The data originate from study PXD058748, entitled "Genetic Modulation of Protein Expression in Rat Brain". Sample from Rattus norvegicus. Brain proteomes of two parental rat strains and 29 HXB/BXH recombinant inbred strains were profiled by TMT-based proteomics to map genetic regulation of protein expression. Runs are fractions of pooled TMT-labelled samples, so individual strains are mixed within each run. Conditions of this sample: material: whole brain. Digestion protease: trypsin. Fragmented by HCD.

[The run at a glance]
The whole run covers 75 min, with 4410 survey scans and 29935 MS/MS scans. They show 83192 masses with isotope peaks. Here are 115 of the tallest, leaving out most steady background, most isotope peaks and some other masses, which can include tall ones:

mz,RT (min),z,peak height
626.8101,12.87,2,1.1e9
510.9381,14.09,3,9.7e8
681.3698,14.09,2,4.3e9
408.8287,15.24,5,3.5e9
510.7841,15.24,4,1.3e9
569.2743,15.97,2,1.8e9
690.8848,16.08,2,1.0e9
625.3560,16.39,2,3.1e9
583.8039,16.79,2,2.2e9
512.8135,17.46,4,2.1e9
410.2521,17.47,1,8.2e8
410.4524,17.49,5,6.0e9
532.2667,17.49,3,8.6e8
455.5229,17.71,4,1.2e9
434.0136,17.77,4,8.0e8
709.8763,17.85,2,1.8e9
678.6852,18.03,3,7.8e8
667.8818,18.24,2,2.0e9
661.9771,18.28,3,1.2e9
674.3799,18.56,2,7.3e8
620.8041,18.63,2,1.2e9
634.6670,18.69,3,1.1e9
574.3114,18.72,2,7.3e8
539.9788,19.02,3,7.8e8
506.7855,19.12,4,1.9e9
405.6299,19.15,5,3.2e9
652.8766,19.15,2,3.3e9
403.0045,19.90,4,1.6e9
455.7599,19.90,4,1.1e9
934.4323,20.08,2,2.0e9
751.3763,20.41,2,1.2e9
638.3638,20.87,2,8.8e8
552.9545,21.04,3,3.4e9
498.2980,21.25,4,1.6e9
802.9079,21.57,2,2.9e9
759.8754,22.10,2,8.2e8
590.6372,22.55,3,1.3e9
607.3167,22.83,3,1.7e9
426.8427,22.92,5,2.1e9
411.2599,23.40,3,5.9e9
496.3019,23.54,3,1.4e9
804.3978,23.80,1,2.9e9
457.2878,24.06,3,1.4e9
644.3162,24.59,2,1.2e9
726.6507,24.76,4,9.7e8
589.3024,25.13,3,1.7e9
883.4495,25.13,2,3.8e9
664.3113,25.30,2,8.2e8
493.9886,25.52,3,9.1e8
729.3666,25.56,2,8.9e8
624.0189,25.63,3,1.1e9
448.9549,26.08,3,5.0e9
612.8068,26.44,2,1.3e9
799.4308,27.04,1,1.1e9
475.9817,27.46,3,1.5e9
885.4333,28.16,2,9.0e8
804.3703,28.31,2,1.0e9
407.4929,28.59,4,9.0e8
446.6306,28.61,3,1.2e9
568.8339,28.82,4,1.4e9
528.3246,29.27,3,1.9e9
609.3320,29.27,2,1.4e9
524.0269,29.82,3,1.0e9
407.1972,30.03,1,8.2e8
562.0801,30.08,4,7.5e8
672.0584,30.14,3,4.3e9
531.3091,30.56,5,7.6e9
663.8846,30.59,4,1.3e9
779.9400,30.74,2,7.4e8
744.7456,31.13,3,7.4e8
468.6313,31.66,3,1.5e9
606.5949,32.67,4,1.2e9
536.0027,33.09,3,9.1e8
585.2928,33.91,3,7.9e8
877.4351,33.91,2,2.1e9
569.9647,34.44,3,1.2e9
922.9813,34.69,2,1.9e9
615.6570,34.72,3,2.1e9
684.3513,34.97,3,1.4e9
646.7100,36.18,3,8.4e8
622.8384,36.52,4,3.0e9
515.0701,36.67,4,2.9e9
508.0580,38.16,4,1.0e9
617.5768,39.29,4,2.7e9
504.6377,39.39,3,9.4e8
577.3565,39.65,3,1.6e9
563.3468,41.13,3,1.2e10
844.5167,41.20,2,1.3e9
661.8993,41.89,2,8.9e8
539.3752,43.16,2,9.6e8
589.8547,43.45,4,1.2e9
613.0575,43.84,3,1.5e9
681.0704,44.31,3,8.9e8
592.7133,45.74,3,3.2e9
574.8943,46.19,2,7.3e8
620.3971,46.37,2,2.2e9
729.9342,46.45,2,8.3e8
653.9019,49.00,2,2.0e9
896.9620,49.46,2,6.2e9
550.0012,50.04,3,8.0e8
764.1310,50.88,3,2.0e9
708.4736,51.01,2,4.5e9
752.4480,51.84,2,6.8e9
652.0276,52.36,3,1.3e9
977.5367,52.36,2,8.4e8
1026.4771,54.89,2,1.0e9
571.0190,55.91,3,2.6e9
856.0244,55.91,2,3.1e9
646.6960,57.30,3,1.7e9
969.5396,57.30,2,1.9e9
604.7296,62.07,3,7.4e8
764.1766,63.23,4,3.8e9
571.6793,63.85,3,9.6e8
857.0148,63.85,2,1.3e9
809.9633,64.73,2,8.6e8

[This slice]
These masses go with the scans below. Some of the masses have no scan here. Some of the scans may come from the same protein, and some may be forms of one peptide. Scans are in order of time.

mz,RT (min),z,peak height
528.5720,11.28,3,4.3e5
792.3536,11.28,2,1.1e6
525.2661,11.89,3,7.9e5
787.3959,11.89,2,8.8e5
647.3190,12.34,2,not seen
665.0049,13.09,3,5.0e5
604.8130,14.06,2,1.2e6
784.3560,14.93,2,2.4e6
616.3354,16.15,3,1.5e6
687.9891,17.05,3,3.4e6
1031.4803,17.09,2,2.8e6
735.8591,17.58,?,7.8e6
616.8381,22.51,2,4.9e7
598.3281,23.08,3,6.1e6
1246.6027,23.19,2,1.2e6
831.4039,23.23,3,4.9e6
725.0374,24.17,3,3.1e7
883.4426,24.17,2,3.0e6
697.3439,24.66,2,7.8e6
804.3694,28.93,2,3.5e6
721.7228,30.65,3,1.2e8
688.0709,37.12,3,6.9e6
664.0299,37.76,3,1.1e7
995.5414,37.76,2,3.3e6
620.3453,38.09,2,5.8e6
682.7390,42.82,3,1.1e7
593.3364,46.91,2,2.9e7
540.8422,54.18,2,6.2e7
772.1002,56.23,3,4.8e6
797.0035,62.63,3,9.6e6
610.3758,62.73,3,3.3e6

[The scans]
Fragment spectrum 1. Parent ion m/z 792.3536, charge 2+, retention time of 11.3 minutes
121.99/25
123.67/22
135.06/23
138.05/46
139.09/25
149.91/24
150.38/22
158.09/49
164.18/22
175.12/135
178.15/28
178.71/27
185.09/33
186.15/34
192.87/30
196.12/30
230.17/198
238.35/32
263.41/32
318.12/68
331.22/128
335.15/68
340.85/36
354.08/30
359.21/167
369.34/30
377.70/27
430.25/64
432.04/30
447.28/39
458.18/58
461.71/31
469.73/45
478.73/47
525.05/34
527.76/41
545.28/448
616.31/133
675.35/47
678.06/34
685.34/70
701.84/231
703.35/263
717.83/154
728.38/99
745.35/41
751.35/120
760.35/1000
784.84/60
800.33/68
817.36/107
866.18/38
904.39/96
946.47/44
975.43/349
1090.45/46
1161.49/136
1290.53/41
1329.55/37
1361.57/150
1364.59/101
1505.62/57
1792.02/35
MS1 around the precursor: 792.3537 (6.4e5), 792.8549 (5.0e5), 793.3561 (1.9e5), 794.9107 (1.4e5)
Assignments: 760.35 -> p-64(2+), 545.28 -> b3, 975.43 -> y10-64, 703.35 -> b5, 230.17 -> whole tag, 359.21 -> b1, 1161.49 -> y12-64, 175.12 -> y1, 616.31 -> b4, 331.22 -> a1, 817.36 -> y8-64, 904.39 -> y9-64, 685.34 -> b5-18, 318.12 -> y2-17, 335.15 -> y2, 430.25 -> b2, 158.09 -> y1-17, 675.35 -> a5, 1090.45 -> y11-64
Proposed peptide: (tmt)-EADASPSSAGM(ox)C(cam)R (99%)
Protein: Nuclear pore complex protein Nup85 (Nup85, Q4QQS8)

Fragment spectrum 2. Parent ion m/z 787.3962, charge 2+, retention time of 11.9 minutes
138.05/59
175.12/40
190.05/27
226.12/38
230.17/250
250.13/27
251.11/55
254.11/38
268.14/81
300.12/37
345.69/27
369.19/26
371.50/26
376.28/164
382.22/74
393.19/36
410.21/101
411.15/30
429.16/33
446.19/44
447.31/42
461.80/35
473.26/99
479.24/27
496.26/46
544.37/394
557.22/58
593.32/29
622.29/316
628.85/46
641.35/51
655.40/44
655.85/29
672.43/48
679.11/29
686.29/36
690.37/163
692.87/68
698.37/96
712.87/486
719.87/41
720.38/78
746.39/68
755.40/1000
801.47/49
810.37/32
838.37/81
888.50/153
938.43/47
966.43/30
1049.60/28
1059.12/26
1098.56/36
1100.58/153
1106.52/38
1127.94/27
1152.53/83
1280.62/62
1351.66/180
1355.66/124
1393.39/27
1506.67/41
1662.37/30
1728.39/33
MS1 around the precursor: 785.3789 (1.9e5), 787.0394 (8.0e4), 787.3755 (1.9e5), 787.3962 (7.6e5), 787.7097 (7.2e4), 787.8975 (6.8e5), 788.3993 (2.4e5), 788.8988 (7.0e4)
Assignments: 755.40 -> p-64(2+), 544.37 -> y3, 622.29 -> b5-64, 230.17 -> whole tag, 376.28 -> y1, 1100.58 -> y8, 888.50 -> y6, 410.21 -> b3-64, 838.37 -> b7-64, 382.22 -> internal QRP, 692.87 -> y10(2+), 557.22 -> internal PDSEQ, 801.47 -> y5, 672.43 -> y4, 628.85 -> y9(2+), 655.40 -> y4-17, 447.31 -> y2, 254.11 -> b2-64, 300.12 -> internal PDS, 686.29 -> b5, 429.16 -> internal PDSE, 966.43 -> b8-64, 190.05 -> b1, 369.19 -> internal RPD
Proposed peptide: (ac)-M(ox)QRPDSEQPAK(tmt) (99%)
Protein: Deoxynucleoside triphosphate triphosphohydrolase SAMHD1 (Samhd1, D3Z898)

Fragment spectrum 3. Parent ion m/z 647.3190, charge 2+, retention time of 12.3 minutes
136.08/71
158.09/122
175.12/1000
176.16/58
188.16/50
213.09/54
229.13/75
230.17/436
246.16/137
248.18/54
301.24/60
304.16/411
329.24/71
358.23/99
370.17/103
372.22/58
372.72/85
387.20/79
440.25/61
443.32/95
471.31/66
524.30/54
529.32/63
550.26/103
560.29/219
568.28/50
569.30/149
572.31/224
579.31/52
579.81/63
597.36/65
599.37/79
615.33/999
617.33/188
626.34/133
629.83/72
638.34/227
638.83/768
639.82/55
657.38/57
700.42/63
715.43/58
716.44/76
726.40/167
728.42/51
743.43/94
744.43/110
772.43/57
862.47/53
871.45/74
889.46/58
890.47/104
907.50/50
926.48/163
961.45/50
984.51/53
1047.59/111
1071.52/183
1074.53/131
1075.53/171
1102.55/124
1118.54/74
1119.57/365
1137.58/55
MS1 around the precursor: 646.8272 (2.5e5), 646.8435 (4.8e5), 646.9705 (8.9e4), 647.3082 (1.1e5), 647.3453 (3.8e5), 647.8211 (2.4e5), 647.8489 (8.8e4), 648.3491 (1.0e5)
Assignments: 175.12 -> y1, 230.17 -> whole tag, 304.16 -> y2, 926.48 -> b6-64, 158.09 -> y1-17, 358.23 -> b1, 443.32 -> a2, 599.37 -> b3, 471.31 -> b2, 700.42 -> a4, 728.42 -> b4
Proposed peptide: (tmt)-QLQEM(ox)DER (99%)
Protein: Formin-binding protein 1-like (Fnbp1l, Q2HWF0)

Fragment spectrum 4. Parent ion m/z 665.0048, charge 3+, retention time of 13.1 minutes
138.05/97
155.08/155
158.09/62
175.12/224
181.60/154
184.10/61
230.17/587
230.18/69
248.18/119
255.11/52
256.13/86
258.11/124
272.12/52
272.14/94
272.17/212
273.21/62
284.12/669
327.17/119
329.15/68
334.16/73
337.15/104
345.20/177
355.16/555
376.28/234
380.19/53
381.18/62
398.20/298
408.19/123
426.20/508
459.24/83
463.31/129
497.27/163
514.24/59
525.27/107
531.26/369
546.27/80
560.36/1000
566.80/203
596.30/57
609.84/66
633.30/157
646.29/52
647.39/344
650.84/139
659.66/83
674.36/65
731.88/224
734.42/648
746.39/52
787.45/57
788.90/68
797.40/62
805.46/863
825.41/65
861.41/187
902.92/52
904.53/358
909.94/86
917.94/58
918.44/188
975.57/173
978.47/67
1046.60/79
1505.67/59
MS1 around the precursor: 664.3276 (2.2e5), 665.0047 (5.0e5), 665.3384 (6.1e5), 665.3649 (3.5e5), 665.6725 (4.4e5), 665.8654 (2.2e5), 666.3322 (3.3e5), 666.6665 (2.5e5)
Assignments: 230.17 -> whole tag, 531.26 -> y4, 175.12 -> y1, 731.88 -> b9(2+), 566.80 -> y7(2+), 861.41 -> b6, 345.20 -> b1, 633.30 -> b4, 272.14 -> y2-17, 459.24 -> b2, 546.27 -> b3, 788.90 -> b10(2+), 609.84 -> b7(2+), 674.36 -> b8(2+), 158.09 -> y1-17, 514.24 -> y4-17, 646.29 -> y5, 746.39 -> b5
Proposed peptide: (tmt)-DNSSIDK(tmt)EDNQNR (99%)
Protein: cAMP regulated phosphoprotein 21 (Arpp21, D3ZQR3)

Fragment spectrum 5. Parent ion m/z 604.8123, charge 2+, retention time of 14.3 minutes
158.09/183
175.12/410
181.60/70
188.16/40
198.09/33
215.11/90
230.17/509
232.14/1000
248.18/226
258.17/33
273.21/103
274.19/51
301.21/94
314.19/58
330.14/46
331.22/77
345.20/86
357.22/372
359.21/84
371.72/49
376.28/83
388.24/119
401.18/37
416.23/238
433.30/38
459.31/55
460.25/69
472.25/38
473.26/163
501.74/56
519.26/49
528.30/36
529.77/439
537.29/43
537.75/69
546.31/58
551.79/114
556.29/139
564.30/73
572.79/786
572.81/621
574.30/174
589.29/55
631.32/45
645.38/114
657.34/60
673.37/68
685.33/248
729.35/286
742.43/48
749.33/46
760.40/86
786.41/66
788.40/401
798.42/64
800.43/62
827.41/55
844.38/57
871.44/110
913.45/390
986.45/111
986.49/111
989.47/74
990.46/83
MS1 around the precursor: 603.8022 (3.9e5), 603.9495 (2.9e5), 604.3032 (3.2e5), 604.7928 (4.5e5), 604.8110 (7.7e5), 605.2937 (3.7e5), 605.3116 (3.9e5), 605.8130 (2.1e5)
Assignments: 572.81 -> p-64(2+), 230.17 -> whole tag, 175.12 -> y1, 788.40 -> b5, 357.22 -> y3-64, 158.09 -> y1-17, 574.30 -> b3, 473.26 -> b2, 556.29 -> b3-18, 645.38 -> a4, 871.44 -> b6-64, 760.40 -> a5, 359.21 -> b1, 331.22 -> a1, 673.37 -> b4, 786.41 -> y7-64, 546.31 -> a3, 274.19 -> y2, 472.25 -> y4-64
Proposed peptide: (tmt)-ENTVDM(ox)VR (99%)
Protein: Eukaryotic translation initiation factor 4 gamma, 3 (Eif4g3, A0A8I6A378)

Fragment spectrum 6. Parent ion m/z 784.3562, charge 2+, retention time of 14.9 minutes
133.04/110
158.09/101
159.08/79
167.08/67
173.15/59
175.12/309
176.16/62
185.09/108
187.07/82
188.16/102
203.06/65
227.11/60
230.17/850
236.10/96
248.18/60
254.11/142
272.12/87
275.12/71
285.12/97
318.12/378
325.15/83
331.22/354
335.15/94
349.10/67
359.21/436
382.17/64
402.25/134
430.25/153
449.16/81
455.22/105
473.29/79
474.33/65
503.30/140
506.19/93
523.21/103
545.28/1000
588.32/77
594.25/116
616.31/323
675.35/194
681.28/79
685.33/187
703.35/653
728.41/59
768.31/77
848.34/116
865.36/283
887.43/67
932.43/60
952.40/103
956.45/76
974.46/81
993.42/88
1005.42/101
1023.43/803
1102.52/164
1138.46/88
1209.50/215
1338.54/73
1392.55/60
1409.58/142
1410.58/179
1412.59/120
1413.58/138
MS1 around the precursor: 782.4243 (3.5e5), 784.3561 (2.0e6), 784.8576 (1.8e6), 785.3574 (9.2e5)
Relative to scan 1, the neutral mass is about 15.99 Da lighter. Recurring here: scan 1's b1, b2, b3, b4, b5, y1 and y2.
Assignments: 545.28 -> b3, 230.17 -> whole tag, 1023.43 -> y10, 703.35 -> b5, 359.21 -> b1, 318.12 -> y2-17, 331.22 -> a1, 616.31 -> b4, 175.12 -> y1, 865.36 -> y8, 1209.50 -> y12, 675.35 -> a5, 685.33 -> b5-18, 1102.52 -> b10, 430.25 -> b2, 254.11 -> internal SPS-18, 402.25 -> a2, 848.34 -> y8-17, 594.25 -> y5, 133.04 -> imm C(cam), 185.09 -> internal SP, 952.40 -> y9, 523.21 -> y4, 1005.42 -> y10-18, 158.09 -> y1-17, 335.15 -> y2, 506.19 -> y4-17, 1138.46 -> y11, 272.12 -> internal SPS, 187.07 -> internal AD, 449.16 -> y3-17, 974.46 -> b8, 159.08 -> internal AS, 681.28 -> y6, 588.32 -> a4, 768.31 -> y7, 956.45 -> b8-18, 349.10 -> internal GMC(cam), 167.08 -> internal SP-18, 887.43 -> b7
Proposed peptide: (tmt)-EADASPSSAGMC(cam)R (99%)
Protein: Nuclear pore complex protein Nup85 (Nup85, Q4QQS8)

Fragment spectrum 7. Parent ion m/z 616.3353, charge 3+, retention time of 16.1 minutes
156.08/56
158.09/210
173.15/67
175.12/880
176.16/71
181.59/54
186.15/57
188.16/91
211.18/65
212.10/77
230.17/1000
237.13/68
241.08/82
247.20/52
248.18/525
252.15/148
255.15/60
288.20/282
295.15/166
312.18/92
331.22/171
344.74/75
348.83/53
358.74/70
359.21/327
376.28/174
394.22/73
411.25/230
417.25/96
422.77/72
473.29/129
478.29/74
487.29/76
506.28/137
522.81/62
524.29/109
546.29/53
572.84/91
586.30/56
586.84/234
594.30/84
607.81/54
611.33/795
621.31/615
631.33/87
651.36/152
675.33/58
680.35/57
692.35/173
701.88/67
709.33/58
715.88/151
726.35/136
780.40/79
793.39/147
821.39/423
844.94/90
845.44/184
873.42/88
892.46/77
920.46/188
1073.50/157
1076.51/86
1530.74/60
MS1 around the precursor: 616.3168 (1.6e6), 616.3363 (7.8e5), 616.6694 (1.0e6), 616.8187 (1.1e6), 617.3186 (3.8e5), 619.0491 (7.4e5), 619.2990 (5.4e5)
Assignments: 230.17 -> whole tag, 175.12 -> y1, 288.20 -> y2, 586.84 -> b6(2+), 158.09 -> y1-17, 651.36 -> b7(2+), 715.88 -> b8(2+), 417.25 -> y3, 780.40 -> b9(2+), 487.29 -> b4(2+), 478.29 -> b4-18(2+), 422.77 -> b3(2+), 358.74 -> b2(2+), 522.81 -> b5(2+), 675.33 -> y5, 546.29 -> y4
Proposed peptide: (tmt)-K(tmt)EQEAQEEELR (99%)
Protein: LIM domain 7 (Lmo7, A0ABK0LP56)

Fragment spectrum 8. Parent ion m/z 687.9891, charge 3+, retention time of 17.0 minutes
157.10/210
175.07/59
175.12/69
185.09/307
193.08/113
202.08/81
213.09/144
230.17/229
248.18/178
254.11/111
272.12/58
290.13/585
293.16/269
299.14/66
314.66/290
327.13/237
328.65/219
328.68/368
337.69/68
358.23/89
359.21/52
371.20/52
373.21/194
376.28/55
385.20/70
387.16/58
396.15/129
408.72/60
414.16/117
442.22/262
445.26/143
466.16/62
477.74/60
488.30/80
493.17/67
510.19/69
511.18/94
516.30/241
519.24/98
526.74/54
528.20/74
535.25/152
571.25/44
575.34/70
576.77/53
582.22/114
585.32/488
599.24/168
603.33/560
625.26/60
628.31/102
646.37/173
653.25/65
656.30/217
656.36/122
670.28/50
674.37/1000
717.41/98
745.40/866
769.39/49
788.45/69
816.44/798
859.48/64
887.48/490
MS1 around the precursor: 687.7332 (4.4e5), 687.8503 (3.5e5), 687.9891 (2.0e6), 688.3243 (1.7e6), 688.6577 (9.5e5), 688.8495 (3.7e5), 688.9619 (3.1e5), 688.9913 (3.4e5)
Assignments: 674.37 -> b6, 745.40 -> b7, 816.44 -> b8, 290.13 -> y3, 603.33 -> b5, 887.48 -> b9, 585.32 -> b5-18, 185.09 -> internal PS, 516.30 -> b4, 327.13 -> internal PDN, 230.17 -> whole tag, 157.10 -> internal PS-28, 646.37 -> a6, 599.24 -> internal PDNSNA, 213.09 -> internal PD, 445.26 -> b3, 656.36 -> b6-18, 414.16 -> internal PDNS, 193.08 -> y2, 717.41 -> a7, 358.23 -> b2, 202.08 -> internal NS, 488.30 -> a4, 528.20 -> internal PDNSN, 575.34 -> a5, 788.45 -> a8, 859.48 -> a9, 175.07 -> y2-18, 387.16 -> internal NSNA, 272.12 -> y3-18
Proposed peptide: (tmt)-GASASAAAAPDNSNAASEPSS (99%)
Protein: Selenide, water dikinase 2 (rCG_40148, A0A8I6AUE8)

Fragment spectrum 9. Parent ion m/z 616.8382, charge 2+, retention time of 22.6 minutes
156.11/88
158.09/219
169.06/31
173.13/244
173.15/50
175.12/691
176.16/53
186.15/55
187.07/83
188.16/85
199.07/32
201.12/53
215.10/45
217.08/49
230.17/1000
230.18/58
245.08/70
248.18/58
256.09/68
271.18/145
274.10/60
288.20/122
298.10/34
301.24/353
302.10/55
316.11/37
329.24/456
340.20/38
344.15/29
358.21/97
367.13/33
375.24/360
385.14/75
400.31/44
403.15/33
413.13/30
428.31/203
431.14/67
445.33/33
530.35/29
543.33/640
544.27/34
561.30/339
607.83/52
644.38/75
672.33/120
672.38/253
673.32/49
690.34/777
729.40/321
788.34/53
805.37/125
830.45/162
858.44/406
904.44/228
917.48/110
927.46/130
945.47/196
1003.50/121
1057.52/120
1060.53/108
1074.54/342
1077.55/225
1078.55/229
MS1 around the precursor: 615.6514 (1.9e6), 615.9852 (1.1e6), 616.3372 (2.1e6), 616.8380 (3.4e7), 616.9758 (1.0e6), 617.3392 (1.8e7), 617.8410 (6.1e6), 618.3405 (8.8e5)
Assignments: 230.17 -> whole tag, 690.34 -> y6, 175.12 -> y1, 543.33 -> b3, 329.24 -> b1, 858.44 -> b6, 375.24 -> y3, 301.24 -> a1, 561.30 -> y5, 729.40 -> b5, 672.38 -> b4, 173.13 -> internal SL-28, 904.44 -> y8, 158.09 -> y1-17, 428.31 -> b2, 945.47 -> b7, 830.45 -> a6, 271.18 -> y2-17, 927.46 -> b7-18, 805.37 -> y7, 288.20 -> y2, 672.33 -> y6-18, 917.48 -> a7, 358.21 -> y3-17, 187.07 -> internal EG, 644.38 -> a4, 245.08 -> internal DE, 256.09 -> internal GES-18, 431.14 -> internal DEGE, 274.10 -> internal GES, 302.10 -> internal DEG, 201.12 -> internal SL, 788.34 -> y7-17, 607.83 -> p-18(2+), 217.08 -> internal ES, 673.32 -> y6-17, 215.10 -> internal VD, 400.31 -> a2, 316.11 -> internal EGE, 298.10 -> internal EGE-18, 544.27 -> y5-17, 403.15 -> internal EGES, 199.07 -> internal ES-18, 169.06 -> internal EG-18, 344.15 -> internal VDE
Proposed peptide: (tmt)-VVDEGESLR (99%)
Protein: Eukaryotic translation initiation factor 4 gamma, 3 (Eif4g3, A0A8I6A378)

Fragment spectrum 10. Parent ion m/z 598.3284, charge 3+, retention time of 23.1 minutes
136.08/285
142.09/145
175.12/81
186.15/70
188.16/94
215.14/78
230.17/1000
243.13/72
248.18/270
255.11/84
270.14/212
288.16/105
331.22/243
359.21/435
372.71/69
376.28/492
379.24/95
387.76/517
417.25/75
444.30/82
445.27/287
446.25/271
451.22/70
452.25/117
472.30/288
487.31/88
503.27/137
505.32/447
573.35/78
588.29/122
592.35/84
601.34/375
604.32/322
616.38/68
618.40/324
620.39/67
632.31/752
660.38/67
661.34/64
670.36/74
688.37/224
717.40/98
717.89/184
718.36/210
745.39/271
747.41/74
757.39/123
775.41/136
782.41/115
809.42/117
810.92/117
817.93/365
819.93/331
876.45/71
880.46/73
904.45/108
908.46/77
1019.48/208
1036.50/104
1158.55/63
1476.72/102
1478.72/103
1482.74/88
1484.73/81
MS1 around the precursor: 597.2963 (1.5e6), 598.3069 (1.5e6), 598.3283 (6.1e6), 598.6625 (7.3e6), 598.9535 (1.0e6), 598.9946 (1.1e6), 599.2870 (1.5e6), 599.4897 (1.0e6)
Assignments: 230.17 -> whole tag, 387.76 -> y4(2+), 376.28 -> y1, 505.32 -> y2, 359.21 -> b1, 601.34 -> b3, 618.40 -> y3, 472.30 -> b2, 445.27 -> y5(2+), 331.22 -> a1, 688.37 -> b4, 1019.48 -> b7, 717.89 -> y10(2+), 775.41 -> b5, 757.39 -> b5-18, 588.29 -> b8(2+), 904.45 -> b6, 379.24 -> y4-17(2+), 487.31 -> y2-18, 444.30 -> a2, 215.14 -> internal LE-28, 573.35 -> a3, 670.36 -> b4-18, 747.41 -> a5, 243.13 -> internal LE, 876.45 -> a6, 660.38 -> a4, 661.34 -> y9(2+), 1158.55 -> b8-17
Proposed peptide: (tmt)-ELESSEDRLEK(tmt) (99%)
Protein: Leucine zipper protein 1 (Luzp1, Q9ESV1)

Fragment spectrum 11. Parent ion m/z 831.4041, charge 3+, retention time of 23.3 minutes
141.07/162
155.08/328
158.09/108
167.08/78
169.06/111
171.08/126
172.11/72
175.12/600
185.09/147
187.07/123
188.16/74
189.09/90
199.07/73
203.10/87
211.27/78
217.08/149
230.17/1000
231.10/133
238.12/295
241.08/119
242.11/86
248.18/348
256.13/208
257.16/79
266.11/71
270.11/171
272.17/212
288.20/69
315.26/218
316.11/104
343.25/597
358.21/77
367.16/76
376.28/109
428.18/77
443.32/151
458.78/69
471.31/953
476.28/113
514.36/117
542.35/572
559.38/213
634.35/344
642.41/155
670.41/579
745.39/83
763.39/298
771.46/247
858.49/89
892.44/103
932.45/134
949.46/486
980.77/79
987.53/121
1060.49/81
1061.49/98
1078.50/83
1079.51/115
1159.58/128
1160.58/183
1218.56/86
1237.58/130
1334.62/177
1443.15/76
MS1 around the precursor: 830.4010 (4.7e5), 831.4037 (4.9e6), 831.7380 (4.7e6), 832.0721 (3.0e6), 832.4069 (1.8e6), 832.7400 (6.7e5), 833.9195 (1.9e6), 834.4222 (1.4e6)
Assignments: 230.17 -> whole tag, 471.31 -> b2, 175.12 -> y1, 343.25 -> b1, 670.41 -> b4, 542.35 -> b3, 949.46 -> y9, 634.35 -> y6, 155.08 -> internal PG, 763.39 -> y7, 238.12 -> internal PGT-18, 771.46 -> b5, 315.26 -> a1, 256.13 -> internal PGT, 1160.58 -> b9 isotope, 270.11 -> internal GDP, 642.41 -> a4, 443.32 -> a2, 217.08 -> internal SE, 185.09 -> internal TT-18, 231.10 -> internal TE, 1159.58 -> b9, 171.08 -> internal TS-18, 187.07 -> internal EG, 987.53 -> b7, 514.36 -> a3, 476.28 -> y4, 169.06 -> internal EG-18, 158.09 -> y1-17, 316.11 -> internal EGE, 892.44 -> y8, 1061.49 -> y10-18 isotope, 189.09 -> internal TS, 858.49 -> b6, 203.10 -> internal TT, 1218.56 -> y12-18, 745.39 -> y7-18, 1078.50 -> y10, 1060.49 -> y10-18, 257.16 -> y2-17, 358.21 -> y3-17, 199.07 -> internal SE-18
Proposed peptide: (tmt)-LQAQTSEGDPGTEGEEGTTTVR (99%)
Protein: RNA methyltransferase (Mepce, G3V656)

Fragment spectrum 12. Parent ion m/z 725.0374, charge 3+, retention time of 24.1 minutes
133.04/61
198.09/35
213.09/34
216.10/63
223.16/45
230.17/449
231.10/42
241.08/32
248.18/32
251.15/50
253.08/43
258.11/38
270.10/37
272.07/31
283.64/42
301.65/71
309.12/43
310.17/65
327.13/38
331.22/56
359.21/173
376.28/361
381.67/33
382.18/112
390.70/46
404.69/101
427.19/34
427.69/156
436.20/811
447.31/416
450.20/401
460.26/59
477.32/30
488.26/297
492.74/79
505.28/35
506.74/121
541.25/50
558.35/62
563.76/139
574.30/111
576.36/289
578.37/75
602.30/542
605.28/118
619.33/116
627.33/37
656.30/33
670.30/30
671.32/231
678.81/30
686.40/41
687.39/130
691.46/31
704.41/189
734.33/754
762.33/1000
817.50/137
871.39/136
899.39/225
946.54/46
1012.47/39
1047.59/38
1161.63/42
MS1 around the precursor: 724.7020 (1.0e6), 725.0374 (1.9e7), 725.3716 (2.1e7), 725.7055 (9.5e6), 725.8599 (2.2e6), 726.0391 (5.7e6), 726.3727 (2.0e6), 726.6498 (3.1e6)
Assignments: 762.33 -> b4, 734.33 -> a4, 602.30 -> b3, 230.17 -> whole tag, 447.31 -> y2, 450.20 -> b5(2+), 376.28 -> y1, 488.26 -> b2, 576.36 -> y3, 899.39 -> b5, 704.41 -> y4, 359.21 -> b1, 563.76 -> b7(2+), 817.50 -> y5, 871.39 -> a5, 687.39 -> y4-17, 506.74 -> b6(2+), 605.28 -> b8-18(2+), 574.30 -> a3, 216.10 -> internal NT, 558.35 -> y3-18, 133.04 -> imm C(cam), 460.26 -> a2, 331.22 -> a1, 251.15 -> internal HL, 946.54 -> y6, 223.16 -> internal HL-28, 1161.63 -> y8, 231.10 -> internal TE, 686.40 -> y4-18, 1012.47 -> b6, 258.11 -> internal QE, 1047.59 -> y7, 198.09 -> internal NT-18, 213.09 -> internal TE-18, 678.81 -> b9(2+), 670.30 -> b9-17(2+)
Proposed peptide: (tmt)-EENC(cam)HLNTELQEAK(tmt) (99%)
Protein: Calcium-binding and coiled-coil domain-containing protein 1 (Calcoco1, Q66HR5)

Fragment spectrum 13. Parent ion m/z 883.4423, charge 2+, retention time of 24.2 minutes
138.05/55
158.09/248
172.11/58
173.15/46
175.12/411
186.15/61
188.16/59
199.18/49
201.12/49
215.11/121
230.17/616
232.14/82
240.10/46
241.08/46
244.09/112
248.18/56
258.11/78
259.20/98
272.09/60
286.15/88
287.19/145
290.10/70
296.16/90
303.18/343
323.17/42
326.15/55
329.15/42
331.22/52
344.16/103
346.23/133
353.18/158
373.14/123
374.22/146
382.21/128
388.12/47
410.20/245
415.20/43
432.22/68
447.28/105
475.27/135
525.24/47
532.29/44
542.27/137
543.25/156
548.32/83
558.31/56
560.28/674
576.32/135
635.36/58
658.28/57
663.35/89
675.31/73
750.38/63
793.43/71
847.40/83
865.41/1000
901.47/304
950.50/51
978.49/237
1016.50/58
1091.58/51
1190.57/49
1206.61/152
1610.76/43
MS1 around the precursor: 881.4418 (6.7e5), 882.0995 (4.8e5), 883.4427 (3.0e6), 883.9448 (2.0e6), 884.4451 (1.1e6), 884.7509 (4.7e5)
Assignments: 865.41 -> b7, 560.28 -> y5, 230.17 -> whole tag, 175.12 -> y1, 303.18 -> y3, 901.47 -> y8, 158.09 -> y1-17, 978.49 -> b8, 543.25 -> y5-17, 1206.61 -> b10, 374.22 -> b2, 287.19 -> b1, 542.27 -> y5-18, 576.32 -> b4, 475.27 -> b3, 346.23 -> a2, 373.14 -> internal DQE, 215.11 -> y2-17, 244.09 -> internal DQ, 447.28 -> a3, 259.20 -> a1, 663.35 -> b5, 286.15 -> y3-17, 548.32 -> a4, 847.40 -> b7-18, 232.14 -> y2, 258.11 -> internal QE, 675.31 -> y6, 290.10 -> internal SSD, 432.22 -> y4, 750.38 -> b6, 272.09 -> internal SSD-18, 1016.50 -> y9, 635.36 -> a5, 658.28 -> y6-17, 558.31 -> b4-18, 950.50 -> a8, 1091.58 -> b9, 1190.57 -> y11, 240.10 -> internal QE-18, 415.20 -> y4-17, 329.15 -> internal QEA
Proposed peptide: (tmt)-GSTTSSDLIDQEAGR (99%)
Protein: Synaptotagmin-like 5 (Sytl5, A0A8I6AHG7)

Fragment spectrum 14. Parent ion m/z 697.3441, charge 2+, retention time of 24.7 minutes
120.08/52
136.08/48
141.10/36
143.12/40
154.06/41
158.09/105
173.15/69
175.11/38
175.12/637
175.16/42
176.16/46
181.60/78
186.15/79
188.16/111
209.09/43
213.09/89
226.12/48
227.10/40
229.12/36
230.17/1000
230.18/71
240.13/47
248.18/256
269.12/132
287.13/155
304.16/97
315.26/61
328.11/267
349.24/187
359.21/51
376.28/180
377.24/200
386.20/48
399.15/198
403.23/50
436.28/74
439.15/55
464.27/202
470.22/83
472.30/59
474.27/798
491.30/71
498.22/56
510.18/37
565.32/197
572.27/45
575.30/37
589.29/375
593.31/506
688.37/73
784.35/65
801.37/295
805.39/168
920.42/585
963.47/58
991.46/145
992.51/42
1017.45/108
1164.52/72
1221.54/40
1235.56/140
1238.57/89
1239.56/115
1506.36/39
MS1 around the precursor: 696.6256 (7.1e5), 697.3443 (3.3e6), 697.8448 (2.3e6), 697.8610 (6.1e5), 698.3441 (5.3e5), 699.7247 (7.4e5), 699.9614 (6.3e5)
Assignments: 230.17 -> whole tag, 474.27 -> y4, 175.12 -> y1, 920.42 -> b6, 593.31 -> b3, 589.29 -> y5, 801.37 -> y7, 328.11 -> internal PDD, 464.27 -> b2, 377.24 -> b1, 399.15 -> internal PDDA, 565.32 -> a3, 349.24 -> a1, 805.39 -> b5, 287.13 -> y2-17, 991.46 -> b7, 1017.45 -> y9, 158.09 -> y1-17, 304.16 -> y2, 213.09 -> internal PD, 436.28 -> a2, 784.35 -> y7-17, 963.47 -> a7, 498.22 -> internal PDDAV, 120.08 -> imm F, 403.23 -> y3, 386.20 -> y3-17, 572.27 -> y5-17, 209.09 -> internal EP-18, 227.10 -> internal EP, 575.30 -> b3-18, 229.12 -> internal VE
Proposed peptide: (tmt)-FSEPDDAVER (99%)
Protein: LIM domain 7 (Lmo7, A0ABK0LP56)

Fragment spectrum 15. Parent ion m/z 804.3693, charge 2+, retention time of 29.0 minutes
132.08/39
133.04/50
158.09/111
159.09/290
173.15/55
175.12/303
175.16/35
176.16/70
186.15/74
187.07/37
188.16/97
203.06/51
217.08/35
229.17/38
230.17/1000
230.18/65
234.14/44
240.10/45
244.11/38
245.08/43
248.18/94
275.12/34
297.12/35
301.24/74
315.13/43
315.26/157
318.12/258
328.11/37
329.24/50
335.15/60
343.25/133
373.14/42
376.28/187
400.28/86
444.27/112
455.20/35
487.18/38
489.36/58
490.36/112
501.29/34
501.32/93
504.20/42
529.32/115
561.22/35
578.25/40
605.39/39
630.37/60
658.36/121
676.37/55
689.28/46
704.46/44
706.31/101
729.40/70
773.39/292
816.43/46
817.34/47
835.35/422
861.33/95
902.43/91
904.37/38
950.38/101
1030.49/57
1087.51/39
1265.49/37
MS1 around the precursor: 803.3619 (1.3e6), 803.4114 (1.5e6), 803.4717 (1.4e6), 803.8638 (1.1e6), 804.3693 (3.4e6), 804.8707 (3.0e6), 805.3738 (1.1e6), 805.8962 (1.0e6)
Assignments: 230.17 -> whole tag, 835.35 -> y6, 175.12 -> y1, 773.39 -> b5, 159.09 -> imm W, 318.12 -> y2-17, 315.26 -> a1, 343.25 -> b1, 658.36 -> b4, 529.32 -> b3, 158.09 -> y1-17, 706.31 -> y5, 950.38 -> y7, 501.32 -> a3, 902.43 -> b6, 400.28 -> b2, 335.15 -> y2, 630.37 -> a4, 1030.49 -> b7, 133.04 -> imm C(cam), 817.34 -> y6-18, 689.28 -> y5-17, 315.13 -> internal EQG, 245.08 -> internal ED, 504.20 -> y3-17, 373.14 -> internal DEQ, 578.25 -> y4, 1087.51 -> b8, 244.11 -> internal GW, 1265.49 -> y10, 187.07 -> internal GE, 297.12 -> internal EQG-18, 561.22 -> y4-17, 217.08 -> internal ED-28
Proposed peptide: (tmt)-LGEEDEQGWC(cam)R (99%)
Protein: Protein kinase C and casein kinase substrate in neurons protein 1 (Pacsin1, Q9Z0W5)

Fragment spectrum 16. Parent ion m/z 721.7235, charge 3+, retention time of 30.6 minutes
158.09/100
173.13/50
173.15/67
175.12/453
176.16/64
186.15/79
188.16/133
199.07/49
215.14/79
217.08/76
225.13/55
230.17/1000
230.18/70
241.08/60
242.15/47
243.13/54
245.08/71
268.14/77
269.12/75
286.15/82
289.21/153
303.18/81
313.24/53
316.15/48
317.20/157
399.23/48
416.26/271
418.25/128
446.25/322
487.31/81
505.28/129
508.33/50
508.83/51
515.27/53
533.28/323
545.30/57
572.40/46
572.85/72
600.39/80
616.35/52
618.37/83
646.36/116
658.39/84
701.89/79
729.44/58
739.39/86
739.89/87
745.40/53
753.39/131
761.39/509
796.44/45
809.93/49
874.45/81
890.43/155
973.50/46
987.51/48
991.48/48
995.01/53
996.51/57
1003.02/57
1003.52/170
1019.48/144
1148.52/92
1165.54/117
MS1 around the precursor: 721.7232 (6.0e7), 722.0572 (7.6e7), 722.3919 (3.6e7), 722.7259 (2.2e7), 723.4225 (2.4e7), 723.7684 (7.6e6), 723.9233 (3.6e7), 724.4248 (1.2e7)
Assignments: 230.17 -> whole tag, 761.39 -> b5, 175.12 -> y1, 533.28 -> b3, 446.25 -> b2, 416.26 -> y3, 317.20 -> b1, 890.43 -> b6, 289.21 -> a1, 1019.48 -> b7, 753.39 -> b9(2+), 505.28 -> a3, 418.25 -> a2, 646.36 -> b4, 158.09 -> y1-17, 1148.52 -> b8, 658.39 -> y5, 618.37 -> a4, 286.15 -> y2-17, 487.31 -> internal EK(tmt), 303.18 -> y2, 874.45 -> b11(2+), 600.39 -> internal EK(tmt)L, 215.14 -> internal LE-28, 701.89 -> y9(2+), 217.08 -> internal ES, 572.85 -> y7(2+), 245.08 -> internal DE, 729.44 -> internal EEK(tmt)L, 545.30 -> y4, 243.13 -> internal LE, 515.27 -> b3-18, 745.40 -> internal EEEK(tmt), 616.35 -> internal EEK(tmt), 508.83 -> y6(2+) isotope, 508.33 -> y6(2+), 809.93 -> b10(2+), 199.07 -> internal ES-18, 991.48 -> a7, 399.23 -> y3-17, 316.15 -> internal SLD, 242.15 -> internal LQ
Proposed peptide: (tmt)-SESLDEEEK(tmt)LELQR (99%)
Protein: cAMP regulated phosphoprotein 21 (Arpp21, D3ZQR3)

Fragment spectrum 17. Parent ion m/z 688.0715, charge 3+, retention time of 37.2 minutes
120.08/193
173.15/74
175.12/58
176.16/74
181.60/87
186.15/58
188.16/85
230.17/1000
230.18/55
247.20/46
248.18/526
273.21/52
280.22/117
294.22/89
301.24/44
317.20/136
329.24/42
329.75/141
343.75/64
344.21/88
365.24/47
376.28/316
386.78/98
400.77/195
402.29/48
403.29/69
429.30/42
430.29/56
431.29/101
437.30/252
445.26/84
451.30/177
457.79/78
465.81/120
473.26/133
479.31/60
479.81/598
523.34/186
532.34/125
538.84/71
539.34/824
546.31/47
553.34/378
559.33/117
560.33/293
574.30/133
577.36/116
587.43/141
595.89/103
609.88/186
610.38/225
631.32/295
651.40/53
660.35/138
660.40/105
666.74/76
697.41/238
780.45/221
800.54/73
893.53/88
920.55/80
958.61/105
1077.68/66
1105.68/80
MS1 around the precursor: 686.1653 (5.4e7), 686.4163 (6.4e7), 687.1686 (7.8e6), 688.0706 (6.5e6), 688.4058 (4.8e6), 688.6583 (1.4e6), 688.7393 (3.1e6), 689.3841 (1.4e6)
Assignments: 230.17 -> whole tag, 479.81 -> b5(2+), 553.34 -> b6(2+), 376.28 -> y1, 697.41 -> y4, 610.38 -> y3, 780.45 -> y5-64, 400.77 -> b3(2+), 120.08 -> imm F, 609.88 -> b7(2+), 523.34 -> y2, 451.30 -> b4(2+), 587.43 -> b1, 958.61 -> b5, 294.22 -> b1(2+), 893.53 -> y6-64, 1105.68 -> b6, 666.74 -> p-64(3+), 800.54 -> b3, 1077.68 -> a6, 343.75 -> b2(2+)
Proposed peptide: (tmt)-K(tmt)VNTGFLM(ox)SSFK(tmt) (99%)
Protein: Arpin (Arpin, A6JC74)

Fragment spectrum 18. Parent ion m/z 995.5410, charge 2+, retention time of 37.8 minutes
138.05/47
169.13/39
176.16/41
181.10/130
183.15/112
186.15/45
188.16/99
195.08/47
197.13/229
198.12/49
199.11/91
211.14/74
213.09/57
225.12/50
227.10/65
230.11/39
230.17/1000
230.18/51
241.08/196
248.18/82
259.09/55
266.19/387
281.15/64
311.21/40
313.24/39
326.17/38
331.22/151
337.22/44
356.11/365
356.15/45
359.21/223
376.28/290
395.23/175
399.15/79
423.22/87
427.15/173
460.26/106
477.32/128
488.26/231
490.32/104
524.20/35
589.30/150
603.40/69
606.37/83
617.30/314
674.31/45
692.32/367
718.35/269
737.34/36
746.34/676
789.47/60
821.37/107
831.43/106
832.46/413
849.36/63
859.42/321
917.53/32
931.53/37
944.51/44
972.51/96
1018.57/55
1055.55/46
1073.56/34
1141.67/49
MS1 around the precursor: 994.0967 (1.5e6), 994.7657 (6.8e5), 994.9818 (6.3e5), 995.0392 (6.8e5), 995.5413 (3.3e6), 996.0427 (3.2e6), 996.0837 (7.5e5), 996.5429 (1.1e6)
Assignments: 230.17 -> whole tag, 746.34 -> b4, 859.42 -> b5, 617.30 -> b3, 376.28 -> y1, 718.35 -> a4, 488.26 -> b2, 359.21 -> b1, 331.22 -> a1, 589.30 -> a3, 831.43 -> a5, 460.26 -> a2, 490.32 -> y2, 972.51 -> b6, 603.40 -> y3, 789.47 -> y5, 1018.57 -> y7, 1055.55 -> b7-18, 944.51 -> a6, 1073.56 -> b7, 917.53 -> y6
Proposed peptide: (tmt)-EEEELITQGELNK(tmt) (99%)
Protein: Acyl-CoA thioesterase 9 (Acot9, F7ETS0)

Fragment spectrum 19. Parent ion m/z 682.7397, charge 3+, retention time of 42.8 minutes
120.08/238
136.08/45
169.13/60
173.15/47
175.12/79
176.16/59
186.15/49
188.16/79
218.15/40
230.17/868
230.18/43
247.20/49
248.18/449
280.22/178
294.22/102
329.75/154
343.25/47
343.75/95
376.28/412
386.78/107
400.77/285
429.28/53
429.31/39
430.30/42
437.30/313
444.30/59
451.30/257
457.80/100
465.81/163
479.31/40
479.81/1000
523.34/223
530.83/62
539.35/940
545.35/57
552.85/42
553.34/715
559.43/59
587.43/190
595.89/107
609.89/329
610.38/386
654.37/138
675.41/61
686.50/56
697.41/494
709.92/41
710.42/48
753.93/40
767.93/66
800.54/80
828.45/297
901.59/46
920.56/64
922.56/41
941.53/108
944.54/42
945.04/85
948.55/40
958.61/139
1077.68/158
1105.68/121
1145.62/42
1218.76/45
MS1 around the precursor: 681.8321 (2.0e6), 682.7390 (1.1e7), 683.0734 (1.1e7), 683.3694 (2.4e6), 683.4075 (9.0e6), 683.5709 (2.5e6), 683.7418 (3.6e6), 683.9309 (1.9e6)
Relative to scan 17, this peptide measures about 16.00 Da lighter. The peaks in common include that scan's b5(2+), b6, b6(2+), b7(2+), y1, y2, y3 and y4.
Assignments: 479.81 -> b5(2+), 230.17 -> whole tag, 553.34 -> b6(2+), 697.41 -> y4, 376.28 -> y1, 610.38 -> y3, 609.89 -> b7(2+), 828.45 -> y5, 400.77 -> b3(2+), 451.30 -> b4(2+), 120.08 -> imm F, 523.34 -> y2, 587.43 -> b1, 1077.68 -> a6, 958.61 -> b5, 1105.68 -> b6, 941.53 -> y6, 294.22 -> b1(2+), 343.75 -> b2(2+), 800.54 -> b3, 675.41 -> b8(2+), 559.43 -> a1, 686.50 -> b2, 710.42 -> b9-18(2+) isotope, 901.59 -> b4, 1218.76 -> b7, 1145.62 -> y8, 709.92 -> b9-18(2+)
Proposed peptide: (tmt)-K(tmt)VNTGFLMSSFK(tmt) (99%)
Protein: Arpin (Arpin, A6JC74)

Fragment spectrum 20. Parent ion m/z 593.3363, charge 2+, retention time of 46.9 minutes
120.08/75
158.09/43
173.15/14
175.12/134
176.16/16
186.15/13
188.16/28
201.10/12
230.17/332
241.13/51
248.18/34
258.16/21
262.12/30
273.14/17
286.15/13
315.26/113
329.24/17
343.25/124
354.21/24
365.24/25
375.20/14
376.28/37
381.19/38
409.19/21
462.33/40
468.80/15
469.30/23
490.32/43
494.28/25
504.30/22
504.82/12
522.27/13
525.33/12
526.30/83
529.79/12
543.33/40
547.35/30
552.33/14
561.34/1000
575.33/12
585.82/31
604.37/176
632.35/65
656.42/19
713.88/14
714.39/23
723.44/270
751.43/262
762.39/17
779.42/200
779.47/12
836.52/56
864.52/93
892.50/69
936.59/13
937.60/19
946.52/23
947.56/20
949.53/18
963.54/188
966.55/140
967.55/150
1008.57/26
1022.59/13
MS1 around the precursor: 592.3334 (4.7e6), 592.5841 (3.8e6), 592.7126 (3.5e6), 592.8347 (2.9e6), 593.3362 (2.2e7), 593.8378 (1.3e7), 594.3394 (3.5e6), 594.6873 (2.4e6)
Assignments: 561.34 -> p-64(2+), 230.17 -> whole tag, 723.44 -> a5, 751.43 -> b5, 779.42 -> y7-64, 604.37 -> b4, 175.12 -> y1, 343.25 -> b1, 315.26 -> a1, 864.52 -> b6, 120.08 -> imm F, 632.35 -> y6-64, 836.52 -> a6, 490.32 -> b2, 158.09 -> y1-17, 462.33 -> a2, 547.35 -> b3, 262.12 -> internal FGG, 258.16 -> y2-64, 409.19 -> internal FGGF, 947.56 -> b7-64, 375.20 -> internal GGFL, 575.33 -> y5-64
Proposed peptide: (tmt)-IFGGFLM(ox)R (99%)
Protein: Acyl-CoA thioesterase 9 (Acot9, F7ETS0)

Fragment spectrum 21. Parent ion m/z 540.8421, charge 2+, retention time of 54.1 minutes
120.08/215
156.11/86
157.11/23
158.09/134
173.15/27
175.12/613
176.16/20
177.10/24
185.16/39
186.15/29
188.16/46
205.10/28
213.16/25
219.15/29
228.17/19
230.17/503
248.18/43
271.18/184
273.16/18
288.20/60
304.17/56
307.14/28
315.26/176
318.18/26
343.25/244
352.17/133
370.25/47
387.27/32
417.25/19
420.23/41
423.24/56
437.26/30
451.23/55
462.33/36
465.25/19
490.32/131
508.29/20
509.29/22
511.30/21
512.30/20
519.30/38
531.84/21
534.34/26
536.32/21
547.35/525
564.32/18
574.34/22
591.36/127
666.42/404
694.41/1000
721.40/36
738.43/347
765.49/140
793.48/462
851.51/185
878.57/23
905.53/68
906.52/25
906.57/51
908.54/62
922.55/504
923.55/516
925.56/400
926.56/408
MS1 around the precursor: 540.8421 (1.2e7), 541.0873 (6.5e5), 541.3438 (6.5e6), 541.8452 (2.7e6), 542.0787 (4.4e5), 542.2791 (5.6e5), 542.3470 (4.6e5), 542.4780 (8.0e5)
Assignments: 694.41 -> b4, 175.12 -> y1, 547.35 -> b3, 230.17 -> whole tag, 793.48 -> b5, 666.42 -> a4, 738.43 -> y6, 343.25 -> b1, 120.08 -> imm F, 271.18 -> y2-17, 315.26 -> a1, 765.49 -> a5, 158.09 -> y1-17, 352.17 -> internal FGF, 490.32 -> b2, 591.36 -> y5, 288.20 -> y2, 304.17 -> internal GFV, 451.23 -> internal FGFV, 906.57 -> b6, 370.25 -> y3-17, 185.16 -> internal VL-28, 721.40 -> y6-17, 462.33 -> a2, 387.27 -> y3, 205.10 -> internal FG, 534.34 -> y4, 213.16 -> internal VL, 177.10 -> internal FG-28, 878.57 -> a6, 157.11 -> y1-18, 574.34 -> y5-17, 531.84 -> p-18(2+), 417.25 -> internal GFVL
Proposed peptide: (tmt)-LFGFVLR (99%)
Protein: Adaptor protein, phosphotyrosine interacting with PH domain and leucine zipper 1 (Appl1, A0ABK0M7T7)

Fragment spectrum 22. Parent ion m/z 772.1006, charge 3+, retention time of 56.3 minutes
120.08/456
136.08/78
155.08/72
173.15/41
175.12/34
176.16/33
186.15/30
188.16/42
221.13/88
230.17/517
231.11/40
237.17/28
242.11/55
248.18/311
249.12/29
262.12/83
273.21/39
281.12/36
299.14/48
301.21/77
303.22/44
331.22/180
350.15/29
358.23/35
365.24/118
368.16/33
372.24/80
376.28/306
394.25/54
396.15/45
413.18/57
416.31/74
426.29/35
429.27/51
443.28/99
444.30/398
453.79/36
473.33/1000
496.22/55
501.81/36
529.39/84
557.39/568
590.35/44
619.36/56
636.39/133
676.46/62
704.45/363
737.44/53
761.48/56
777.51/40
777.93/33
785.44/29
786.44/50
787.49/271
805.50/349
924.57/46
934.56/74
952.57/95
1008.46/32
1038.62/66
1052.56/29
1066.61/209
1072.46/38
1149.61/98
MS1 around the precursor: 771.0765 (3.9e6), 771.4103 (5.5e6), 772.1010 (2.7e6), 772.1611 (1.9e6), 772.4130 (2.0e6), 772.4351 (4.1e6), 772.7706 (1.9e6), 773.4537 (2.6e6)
Assignments: 473.33 -> y2, 557.39 -> b3, 230.17 -> whole tag, 120.08 -> imm F, 444.30 -> b2, 704.45 -> b4, 805.50 -> b5, 376.28 -> y1, 787.49 -> b5-18, 1066.61 -> b7, 331.22 -> b1, 636.39 -> y3, 1149.61 -> y9, 952.57 -> b6, 221.13 -> internal FT-28, 529.39 -> a3, 262.12 -> internal FN, 136.08 -> imm Y, 934.56 -> b6-18, 416.31 -> a2, 155.08 -> internal PG, 1038.62 -> a7, 676.46 -> a4, 413.18 -> internal PGSGN, 619.36 -> y3-17, 242.11 -> internal PGS, 737.44 -> y4, 299.14 -> internal PGSG, 924.57 -> a6, 303.22 -> a1, 231.11 -> internal FT-18, 777.51 -> a5, 426.29 -> b2-18, 1052.56 -> y8, 249.12 -> internal FT, 237.17 -> y2(2+)
Proposed peptide: (tmt)-TLLFTFNVPGSGNTYPK(tmt) (99%)
Protein: PAT complex subunit CCDC47 (Ccdc47, Q5U2X6)

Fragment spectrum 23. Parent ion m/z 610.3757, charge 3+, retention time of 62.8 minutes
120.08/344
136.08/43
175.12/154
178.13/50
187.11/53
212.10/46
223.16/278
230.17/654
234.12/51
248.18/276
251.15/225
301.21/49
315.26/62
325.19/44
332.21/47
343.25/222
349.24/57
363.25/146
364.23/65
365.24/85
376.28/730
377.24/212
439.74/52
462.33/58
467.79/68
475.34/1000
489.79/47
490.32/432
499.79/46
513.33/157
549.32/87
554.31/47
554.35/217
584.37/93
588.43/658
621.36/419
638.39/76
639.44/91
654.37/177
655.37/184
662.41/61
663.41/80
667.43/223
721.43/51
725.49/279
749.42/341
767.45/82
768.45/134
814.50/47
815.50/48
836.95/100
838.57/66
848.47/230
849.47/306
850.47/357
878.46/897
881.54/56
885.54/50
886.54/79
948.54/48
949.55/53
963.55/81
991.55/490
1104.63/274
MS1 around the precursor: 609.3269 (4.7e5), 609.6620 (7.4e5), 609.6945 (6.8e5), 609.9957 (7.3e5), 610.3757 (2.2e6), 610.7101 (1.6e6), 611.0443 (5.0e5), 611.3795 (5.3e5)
Assignments: 475.34 -> y2, 878.46 -> b5, 376.28 -> y1, 588.43 -> y3, 230.17 -> whole tag, 991.55 -> b6, 490.32 -> b2, 621.36 -> b3, 850.47 -> a5, 120.08 -> imm F, 749.42 -> b4, 725.49 -> y4, 223.16 -> internal LH-28, 1104.63 -> b7, 251.15 -> internal LH, 377.24 -> b1, 363.25 -> y4(2+), 963.55 -> a6, 838.57 -> y5, 364.23 -> internal LLH, 462.33 -> a2, 349.24 -> a1, 721.43 -> a4
Proposed peptide: (tmt)-FIMQELLHIVK(tmt) (99%)
Protein: Importin 8 (Ipo8, A0A0G2K6J6)

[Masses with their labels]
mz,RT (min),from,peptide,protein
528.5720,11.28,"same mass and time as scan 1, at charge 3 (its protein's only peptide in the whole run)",(tmt)-EADASPSSAGM(ox)C(cam)R,Nup85 (rests on one peptide)
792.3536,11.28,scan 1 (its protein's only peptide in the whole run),(tmt)-EADASPSSAGM(ox)C(cam)R,Nup85 (rests on one peptide)
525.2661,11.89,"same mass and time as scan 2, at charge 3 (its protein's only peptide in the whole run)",(ac)-M(ox)QRPDSEQPAK(tmt),Samhd1 (rests on one peptide)
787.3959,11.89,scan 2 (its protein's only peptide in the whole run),(ac)-M(ox)QRPDSEQPAK(tmt),Samhd1 (rests on one peptide)
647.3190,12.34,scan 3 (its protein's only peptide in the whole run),(tmt)-QLQEM(ox)DER,Fnbp1l (rests on one peptide)
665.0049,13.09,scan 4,(tmt)-DNSSIDK(tmt)EDNQNR,Arpp21
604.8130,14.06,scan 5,(tmt)-ENTVDM(ox)VR,Eif4g3
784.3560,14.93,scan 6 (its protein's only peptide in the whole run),(tmt)-EADASPSSAGMC(cam)R,Nup85 (rests on one peptide)
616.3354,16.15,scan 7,(tmt)-K(tmt)EQEAQEEELR,Lmo7
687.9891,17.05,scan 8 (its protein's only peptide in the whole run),(tmt)-GASASAAAAPDNSNAASEPSS,"Selenide, water dikinase 2 (A0A8I6AUE8) (rests on one peptide)"
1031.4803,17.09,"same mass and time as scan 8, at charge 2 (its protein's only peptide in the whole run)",(tmt)-GASASAAAAPDNSNAASEPSS,"Selenide, water dikinase 2 (A0A8I6AUE8) (rests on one peptide)"
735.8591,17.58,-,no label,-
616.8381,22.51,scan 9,(tmt)-VVDEGESLR,Eif4g3
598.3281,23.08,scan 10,(tmt)-ELESSEDRLEK(tmt),Luzp1
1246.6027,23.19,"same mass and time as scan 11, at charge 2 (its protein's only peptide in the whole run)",(tmt)-LQAQTSEGDPGTEGEEGTTTVR,Mepce (rests on one peptide)
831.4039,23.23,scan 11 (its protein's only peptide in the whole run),(tmt)-LQAQTSEGDPGTEGEEGTTTVR,Mepce (rests on one peptide)
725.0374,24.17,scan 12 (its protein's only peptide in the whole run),(tmt)-EENC(cam)HLNTELQEAK(tmt),Calcoco1 (rests on one peptide)
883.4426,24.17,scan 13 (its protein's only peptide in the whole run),(tmt)-GSTTSSDLIDQEAGR,Sytl5 (rests on one peptide)
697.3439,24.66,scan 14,(tmt)-FSEPDDAVER,Lmo7
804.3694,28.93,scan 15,(tmt)-LGEEDEQGWC(cam)R,Pacsin1
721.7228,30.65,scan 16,(tmt)-SESLDEEEK(tmt)LELQR,Arpp21
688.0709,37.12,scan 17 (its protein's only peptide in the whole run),(tmt)-K(tmt)VNTGFLM(ox)SSFK(tmt),Arpin (rests on one peptide)
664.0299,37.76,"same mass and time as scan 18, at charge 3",(tmt)-EEEELITQGELNK(tmt),Acot9
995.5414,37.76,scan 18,(tmt)-EEEELITQGELNK(tmt),Acot9
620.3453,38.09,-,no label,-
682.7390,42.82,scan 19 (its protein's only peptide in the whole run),(tmt)-K(tmt)VNTGFLMSSFK(tmt),Arpin (rests on one peptide)
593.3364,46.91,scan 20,(tmt)-IFGGFLM(ox)R,Acot9
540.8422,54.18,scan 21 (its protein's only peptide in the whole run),(tmt)-LFGFVLR,Appl1 (rests on one peptide)
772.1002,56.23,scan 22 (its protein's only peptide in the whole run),(tmt)-TLLFTFNVPGSGNTYPK(tmt),Ccdc47 (rests on one peptide)
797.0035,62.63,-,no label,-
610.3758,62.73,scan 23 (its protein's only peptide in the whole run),(tmt)-FIMQELLHIVK(tmt),Ipo8 (rests on one peptide)

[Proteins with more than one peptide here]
- Scans 4 and 16: 2 peptides of cAMP regulated phosphoprotein 21 (Arpp21, D3ZQR3). These scans cover residues 30-43 and 254-266 of its 808 residues.
- Scans 5 and 9: 2 peptides of Eukaryotic translation initiation factor 4 gamma, 3 (Eif4g3, A0A8I6A378). These scans cover residues 557-564 and 636-644 of its 1769 residues.
- Scans 7 and 14: 2 peptides of LIM domain 7 (Lmo7, A0ABK0LP56). These scans cover residues 487-496 and 1378-1388 of its 1729 residues.
- Scans 18 and 20: 2 peptides of Acyl-CoA thioesterase 9 (Acot9, F7ETS0). These scans cover residues 231-243 and 316-323 of its 445 residues.